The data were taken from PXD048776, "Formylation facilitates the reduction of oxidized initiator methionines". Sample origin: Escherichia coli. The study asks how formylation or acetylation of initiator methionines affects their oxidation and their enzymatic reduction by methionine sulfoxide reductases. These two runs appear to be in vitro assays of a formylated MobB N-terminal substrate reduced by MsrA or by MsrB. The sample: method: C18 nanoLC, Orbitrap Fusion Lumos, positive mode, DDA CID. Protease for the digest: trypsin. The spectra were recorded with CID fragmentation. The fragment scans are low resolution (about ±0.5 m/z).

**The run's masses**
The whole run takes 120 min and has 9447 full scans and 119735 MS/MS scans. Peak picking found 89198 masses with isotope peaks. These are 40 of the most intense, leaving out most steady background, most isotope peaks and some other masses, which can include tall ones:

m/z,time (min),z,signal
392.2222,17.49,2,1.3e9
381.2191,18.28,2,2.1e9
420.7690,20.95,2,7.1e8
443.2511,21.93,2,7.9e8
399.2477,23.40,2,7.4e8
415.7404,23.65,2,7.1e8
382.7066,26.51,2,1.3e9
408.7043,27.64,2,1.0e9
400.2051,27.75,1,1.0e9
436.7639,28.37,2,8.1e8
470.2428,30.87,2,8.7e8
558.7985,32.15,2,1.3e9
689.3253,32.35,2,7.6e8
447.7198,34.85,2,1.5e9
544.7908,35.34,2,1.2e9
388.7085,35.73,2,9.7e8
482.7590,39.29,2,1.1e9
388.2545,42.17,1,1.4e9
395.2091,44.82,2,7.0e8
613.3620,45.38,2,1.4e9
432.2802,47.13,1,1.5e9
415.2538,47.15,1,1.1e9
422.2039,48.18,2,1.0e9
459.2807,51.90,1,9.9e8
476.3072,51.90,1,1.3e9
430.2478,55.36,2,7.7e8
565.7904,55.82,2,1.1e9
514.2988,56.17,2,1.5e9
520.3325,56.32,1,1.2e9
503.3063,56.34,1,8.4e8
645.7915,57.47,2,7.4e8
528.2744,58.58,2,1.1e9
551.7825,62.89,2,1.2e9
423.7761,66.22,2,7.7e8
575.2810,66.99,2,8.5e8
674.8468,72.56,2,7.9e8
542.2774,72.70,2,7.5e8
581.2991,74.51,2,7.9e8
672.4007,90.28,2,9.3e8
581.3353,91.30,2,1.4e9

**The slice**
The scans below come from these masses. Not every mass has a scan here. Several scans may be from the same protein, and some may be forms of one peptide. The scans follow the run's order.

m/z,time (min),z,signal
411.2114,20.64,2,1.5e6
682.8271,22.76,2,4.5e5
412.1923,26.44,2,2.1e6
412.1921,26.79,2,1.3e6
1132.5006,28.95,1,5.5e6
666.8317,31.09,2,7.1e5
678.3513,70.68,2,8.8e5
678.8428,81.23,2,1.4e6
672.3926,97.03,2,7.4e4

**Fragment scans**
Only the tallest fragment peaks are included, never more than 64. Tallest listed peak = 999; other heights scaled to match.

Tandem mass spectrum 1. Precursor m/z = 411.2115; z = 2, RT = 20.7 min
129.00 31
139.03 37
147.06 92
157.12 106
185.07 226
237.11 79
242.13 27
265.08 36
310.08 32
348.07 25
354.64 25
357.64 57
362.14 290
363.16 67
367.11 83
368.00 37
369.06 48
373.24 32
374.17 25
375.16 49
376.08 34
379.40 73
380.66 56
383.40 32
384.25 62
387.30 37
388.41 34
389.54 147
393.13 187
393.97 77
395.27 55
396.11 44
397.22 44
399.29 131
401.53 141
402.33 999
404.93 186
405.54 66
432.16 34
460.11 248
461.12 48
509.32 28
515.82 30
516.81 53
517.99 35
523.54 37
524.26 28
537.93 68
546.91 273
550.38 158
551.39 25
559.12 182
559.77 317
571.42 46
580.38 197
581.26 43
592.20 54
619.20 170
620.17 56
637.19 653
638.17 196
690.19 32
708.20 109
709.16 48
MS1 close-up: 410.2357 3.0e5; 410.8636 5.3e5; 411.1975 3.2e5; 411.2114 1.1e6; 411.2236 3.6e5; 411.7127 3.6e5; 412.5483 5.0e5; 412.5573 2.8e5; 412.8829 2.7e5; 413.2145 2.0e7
Assignments:
129.00	y1-H2O
147.06	y1
157.12	a2
185.07	b2
242.13	b3
362.14	y4
363.16	y4 M+1
402.33	parent-H2O²⁺
432.16	a4
460.11	b4
461.12	b4 M+1
619.20	y6-H2O
637.19	y6
638.17	y6 M+1
708.20	y7
709.16	y7 M+1
Possible sequences:
#1 LAGW(+31.99)GASK	90%
Source protein: Phosphatidylserine decarboxylase proenzyme (psd, P0A8K3)

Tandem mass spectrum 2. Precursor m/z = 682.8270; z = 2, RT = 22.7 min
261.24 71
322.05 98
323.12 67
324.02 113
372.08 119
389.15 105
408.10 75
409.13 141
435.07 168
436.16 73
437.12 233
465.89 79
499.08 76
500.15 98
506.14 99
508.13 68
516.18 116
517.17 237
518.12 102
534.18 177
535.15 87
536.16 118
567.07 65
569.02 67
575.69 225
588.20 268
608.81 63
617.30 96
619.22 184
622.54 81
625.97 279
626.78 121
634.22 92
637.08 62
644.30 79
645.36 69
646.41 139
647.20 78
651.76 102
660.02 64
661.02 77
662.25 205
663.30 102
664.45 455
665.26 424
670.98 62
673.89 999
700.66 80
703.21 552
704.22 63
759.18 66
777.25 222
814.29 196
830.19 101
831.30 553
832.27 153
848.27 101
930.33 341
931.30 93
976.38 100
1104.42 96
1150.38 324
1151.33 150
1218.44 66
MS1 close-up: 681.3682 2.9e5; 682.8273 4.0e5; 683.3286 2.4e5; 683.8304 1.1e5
Assignments:
261.24	y2
372.08	y3-NH3
389.15	y3
435.07	b4
465.89	y8²⁺
499.08	y4-H2O
500.15	y4-NH3
506.14	a5
516.18	b5-H2O
517.17	y4
518.12	y4 M+1
534.18	b5
575.69	y10²⁺
588.20	y5
617.30	y11-H2O²⁺
634.22	a6
644.30	b6-H2O
662.25	b6
663.30	b6 M+1
673.89	parent-H2O²⁺
703.21	y6
704.22	y6 M+1
759.18	b7-H2O
777.25	b7
814.29	y7-NH3
830.19	b8-H2O
831.30	y7
832.27	y7 M+1
848.27	b8
930.33	y8
931.30	y8 M+1
976.38	b9
1104.42	b10
1150.38	y10
1151.33	y10 M+1
1218.44	b11
Possible sequences:
#1 LTGM(+31.99)VQDAQQNK	90%
Source protein: Glycerophosphodiester phosphodiesterase, periplasmic (glpQ, P09394)

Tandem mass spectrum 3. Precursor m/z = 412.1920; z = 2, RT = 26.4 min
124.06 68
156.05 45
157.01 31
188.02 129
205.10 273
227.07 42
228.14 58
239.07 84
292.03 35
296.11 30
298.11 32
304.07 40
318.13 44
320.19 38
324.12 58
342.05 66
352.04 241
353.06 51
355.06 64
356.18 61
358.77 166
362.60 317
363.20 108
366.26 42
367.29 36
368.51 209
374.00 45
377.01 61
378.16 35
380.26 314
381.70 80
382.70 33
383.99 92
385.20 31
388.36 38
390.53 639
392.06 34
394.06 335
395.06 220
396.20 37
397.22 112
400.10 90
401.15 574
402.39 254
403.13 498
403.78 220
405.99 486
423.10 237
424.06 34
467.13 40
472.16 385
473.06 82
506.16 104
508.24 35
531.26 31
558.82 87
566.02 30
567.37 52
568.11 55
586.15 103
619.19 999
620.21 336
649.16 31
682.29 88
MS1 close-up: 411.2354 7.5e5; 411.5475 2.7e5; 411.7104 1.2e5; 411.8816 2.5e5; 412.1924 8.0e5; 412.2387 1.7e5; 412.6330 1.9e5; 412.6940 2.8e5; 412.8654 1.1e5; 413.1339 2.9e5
Assignments:
188.02	b2-NH3
205.10	b2
304.07	y2
324.12	a3
352.04	b3
353.06	b3 M+1
401.15	y3
403.13	parent-H2O²⁺
423.10	b4
424.06	b4 M+1
472.16	y4
473.06	y4 M+1
619.19	y5
620.21	y5 M+1
649.16	b6
Possible sequences:
#1 GM(+15.99)FAPER	99%
Source protein: Dipeptide transport ATP-binding protein DppF (dppF, P37313)

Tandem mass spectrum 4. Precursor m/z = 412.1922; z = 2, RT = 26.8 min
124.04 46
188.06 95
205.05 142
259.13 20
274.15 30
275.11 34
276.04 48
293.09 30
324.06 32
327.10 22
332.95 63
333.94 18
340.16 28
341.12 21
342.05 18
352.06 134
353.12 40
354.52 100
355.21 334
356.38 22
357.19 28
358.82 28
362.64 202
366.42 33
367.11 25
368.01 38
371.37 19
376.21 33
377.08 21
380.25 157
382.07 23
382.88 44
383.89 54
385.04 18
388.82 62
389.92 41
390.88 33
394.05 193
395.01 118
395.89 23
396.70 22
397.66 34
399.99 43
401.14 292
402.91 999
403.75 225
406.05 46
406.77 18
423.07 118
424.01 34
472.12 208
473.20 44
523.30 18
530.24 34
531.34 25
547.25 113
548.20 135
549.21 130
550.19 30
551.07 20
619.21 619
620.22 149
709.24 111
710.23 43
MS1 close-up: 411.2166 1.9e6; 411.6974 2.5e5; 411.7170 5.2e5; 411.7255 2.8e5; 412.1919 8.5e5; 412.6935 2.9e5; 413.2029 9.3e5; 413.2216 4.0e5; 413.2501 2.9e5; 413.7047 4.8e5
Same precursor as scan 3 and at about the same time. Recurring here: scan 3's b2, b3, b4, y3, y4 and y5.
Assignments:
205.05	b2
324.06	a3
352.06	b3
353.12	b3 M+1
401.14	y3
402.91	parent-H2O²⁺
423.07	b4
424.01	b4 M+1
472.12	y4
473.20	y4 M+1
619.21	y5
620.22	y5 M+1
Possible sequences:
#1 GM(+15.99)FAPER	95%
Source protein: Dipeptide transport ATP-binding protein DppF (dppF, P37313)

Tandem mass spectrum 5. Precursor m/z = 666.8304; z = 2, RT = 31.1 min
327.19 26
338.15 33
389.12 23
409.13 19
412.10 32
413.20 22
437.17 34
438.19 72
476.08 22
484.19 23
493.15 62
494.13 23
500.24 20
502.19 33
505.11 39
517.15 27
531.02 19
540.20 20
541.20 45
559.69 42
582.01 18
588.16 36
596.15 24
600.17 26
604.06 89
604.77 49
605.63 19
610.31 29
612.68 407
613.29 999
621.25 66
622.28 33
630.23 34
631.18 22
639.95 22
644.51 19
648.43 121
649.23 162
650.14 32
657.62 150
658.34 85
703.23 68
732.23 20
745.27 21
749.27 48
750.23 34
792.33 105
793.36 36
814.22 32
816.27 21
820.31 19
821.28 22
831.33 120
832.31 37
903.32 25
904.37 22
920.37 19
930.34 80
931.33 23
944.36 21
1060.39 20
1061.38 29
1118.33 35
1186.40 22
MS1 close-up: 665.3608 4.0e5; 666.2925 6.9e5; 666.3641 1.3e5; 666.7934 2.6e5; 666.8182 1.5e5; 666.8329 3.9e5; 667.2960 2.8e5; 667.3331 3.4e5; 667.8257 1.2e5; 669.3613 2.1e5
Compared with scan 2, the neutral mass is about 31.99 Da lighter. Shared peaks include scan 2's y3, y4, y5, y6, y7 and y8. Shifted by that mass: that scan's b5 to 502.19, b6 to 630.23, b7 to 745.27, b8 to 816.27, b9 to 944.36.
Assignments:
389.12	y3
484.19	b5-H2O
500.24	y4-NH3
502.19	b5
517.15	y4
559.69	y10²⁺
588.16	y5
613.29	b6-NH3
630.23	b6
657.62	parent-H2O²⁺
703.23	y6
745.27	b7
814.22	y7-NH3
816.27	b8
831.33	y7
832.31	y7 M+1
930.34	y8
931.33	y8 M+1
944.36	b9
1061.38	y9
1118.33	y10
1186.40	b11
Possible sequences:
#1 LTGMVQDAQQNK	99%
Source protein: Glycerophosphodiester phosphodiesterase, periplasmic (glpQ, P09394)

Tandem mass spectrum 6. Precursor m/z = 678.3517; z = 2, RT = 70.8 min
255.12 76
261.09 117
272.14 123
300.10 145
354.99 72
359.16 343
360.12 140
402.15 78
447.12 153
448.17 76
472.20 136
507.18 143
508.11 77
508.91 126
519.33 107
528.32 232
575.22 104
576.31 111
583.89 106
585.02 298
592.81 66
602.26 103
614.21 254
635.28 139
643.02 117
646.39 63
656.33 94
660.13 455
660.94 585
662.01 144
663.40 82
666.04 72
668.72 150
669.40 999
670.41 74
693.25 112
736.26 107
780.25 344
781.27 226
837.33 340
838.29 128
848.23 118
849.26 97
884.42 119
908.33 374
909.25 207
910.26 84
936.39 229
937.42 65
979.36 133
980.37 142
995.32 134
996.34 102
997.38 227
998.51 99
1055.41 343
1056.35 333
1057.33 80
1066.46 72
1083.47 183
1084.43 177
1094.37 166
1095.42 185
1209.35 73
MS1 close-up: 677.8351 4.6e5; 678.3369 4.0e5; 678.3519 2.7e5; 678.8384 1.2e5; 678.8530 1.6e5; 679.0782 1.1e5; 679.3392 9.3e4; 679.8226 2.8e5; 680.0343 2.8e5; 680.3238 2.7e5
Assignments:
272.14	y2
359.16	y3
402.15	b4-H2O
472.20	y4
592.81	y10²⁺
602.26	b6-H2O
635.28	y5
669.40	parent-H2O²⁺
693.25	a7
736.26	y6
837.33	y7
838.29	y7 M+1
884.42	b8
936.39	y8
937.42	y8 M+1
979.36	b9-H2O
980.37	b9-NH3
997.38	b9
998.51	b9 M+1
1083.47	y9
Possible sequences:
#1 NGTFVTTYLSPR	99%
Source protein: Phosphatidylserine decarboxylase proenzyme (psd, P0A8K3)

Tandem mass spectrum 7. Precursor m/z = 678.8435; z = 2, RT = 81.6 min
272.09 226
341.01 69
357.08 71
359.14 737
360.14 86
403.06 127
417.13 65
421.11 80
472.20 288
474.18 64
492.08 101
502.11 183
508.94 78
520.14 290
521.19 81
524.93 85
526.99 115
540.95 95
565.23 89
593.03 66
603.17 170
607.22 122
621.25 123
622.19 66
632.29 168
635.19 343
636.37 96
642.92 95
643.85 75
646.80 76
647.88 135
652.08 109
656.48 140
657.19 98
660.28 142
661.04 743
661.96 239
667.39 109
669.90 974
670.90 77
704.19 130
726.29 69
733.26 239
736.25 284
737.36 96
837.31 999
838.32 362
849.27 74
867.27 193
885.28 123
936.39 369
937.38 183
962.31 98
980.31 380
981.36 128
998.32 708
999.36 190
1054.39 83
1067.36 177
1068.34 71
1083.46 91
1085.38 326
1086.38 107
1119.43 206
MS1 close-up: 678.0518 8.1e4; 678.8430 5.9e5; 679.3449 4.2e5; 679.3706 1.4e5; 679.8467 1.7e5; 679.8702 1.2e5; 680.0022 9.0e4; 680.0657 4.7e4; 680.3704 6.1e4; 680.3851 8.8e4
Compared with scan 6, the neutral mass is about 0.98 Da heavier. Shared peaks include that scan's y2, y3, y4, y5, y6, y7, y8 and y9.
Assignments:
272.09	y2
341.01	y3-H2O
359.14	y3
360.14	y3 M+1
403.06	b4-H2O
421.11	b4
472.20	y4
492.08	a5
502.11	b5-H2O
520.14	b5
521.19	b5 M+1
603.17	b6-H2O
621.25	b6 or y11²⁺
635.19	y5
636.37	y5 M+1
669.90	parent-H2O²⁺
704.19	b7-H2O
736.25	y6
737.36	y6 M+1
837.31	y7
838.32	y7 M+1
867.27	b8-H2O
885.28	b8
936.39	y8
937.38	y8 M+1
980.31	b9-H2O
998.32	b9
999.36	b9 M+1
1067.36	b10-H2O
1083.46	y9
1085.38	b10
1086.38	b10 M+1
Possible sequences:
#1 N(+0.98)GTFVTTYLSPR	99%
Source protein: Phosphatidylserine decarboxylase proenzyme (psd, P0A8K3)

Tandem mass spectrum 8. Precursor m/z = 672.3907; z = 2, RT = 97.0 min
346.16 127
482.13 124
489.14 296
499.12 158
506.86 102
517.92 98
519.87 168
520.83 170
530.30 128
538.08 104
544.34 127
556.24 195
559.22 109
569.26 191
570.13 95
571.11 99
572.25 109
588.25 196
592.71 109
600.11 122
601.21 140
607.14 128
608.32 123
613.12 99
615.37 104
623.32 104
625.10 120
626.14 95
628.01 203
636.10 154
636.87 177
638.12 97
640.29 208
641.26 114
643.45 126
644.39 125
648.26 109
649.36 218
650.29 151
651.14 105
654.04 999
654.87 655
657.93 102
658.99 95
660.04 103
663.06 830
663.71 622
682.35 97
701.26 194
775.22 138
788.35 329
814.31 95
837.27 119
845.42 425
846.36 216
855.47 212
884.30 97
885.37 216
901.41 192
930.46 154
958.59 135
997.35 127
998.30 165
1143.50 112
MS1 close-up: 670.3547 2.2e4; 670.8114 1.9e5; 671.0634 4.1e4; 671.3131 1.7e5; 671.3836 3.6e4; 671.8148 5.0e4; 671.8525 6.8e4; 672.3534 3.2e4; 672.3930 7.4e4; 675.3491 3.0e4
Assignments:
489.14	y5
556.24	b5
572.25	y11²⁺
588.25	y6
663.06	parent-H2O²⁺
701.26	y7
788.35	y8
855.47	b8
901.41	y9
1143.50	y11
Possible sequences:
#1 VTELLSLVGLGDK	99%
Source protein: Methionine import ATP-binding protein MetN (metN, P63356)

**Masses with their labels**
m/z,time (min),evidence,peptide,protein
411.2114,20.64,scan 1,LAGW(+31.99)GASK,psd
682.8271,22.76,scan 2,LTGM(+31.99)VQDAQQNK,glpQ
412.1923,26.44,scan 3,GM(+15.99)FAPER,dppF
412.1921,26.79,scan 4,GM(+15.99)FAPER,dppF
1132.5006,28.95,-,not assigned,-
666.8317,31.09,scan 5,LTGMVQDAQQNK,glpQ
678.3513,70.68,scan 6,NGTFVTTYLSPR,psd
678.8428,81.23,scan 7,N(+0.98)GTFVTTYLSPR,psd
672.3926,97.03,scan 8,VTELLSLVGLGDK,metN

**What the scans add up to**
- Scans 1, 6 and 7: 2 peptides of Phosphatidylserine decarboxylase proenzyme (psd, P0A8K3). These scans cover residues 21-28 and 130-141 of its 322 residues.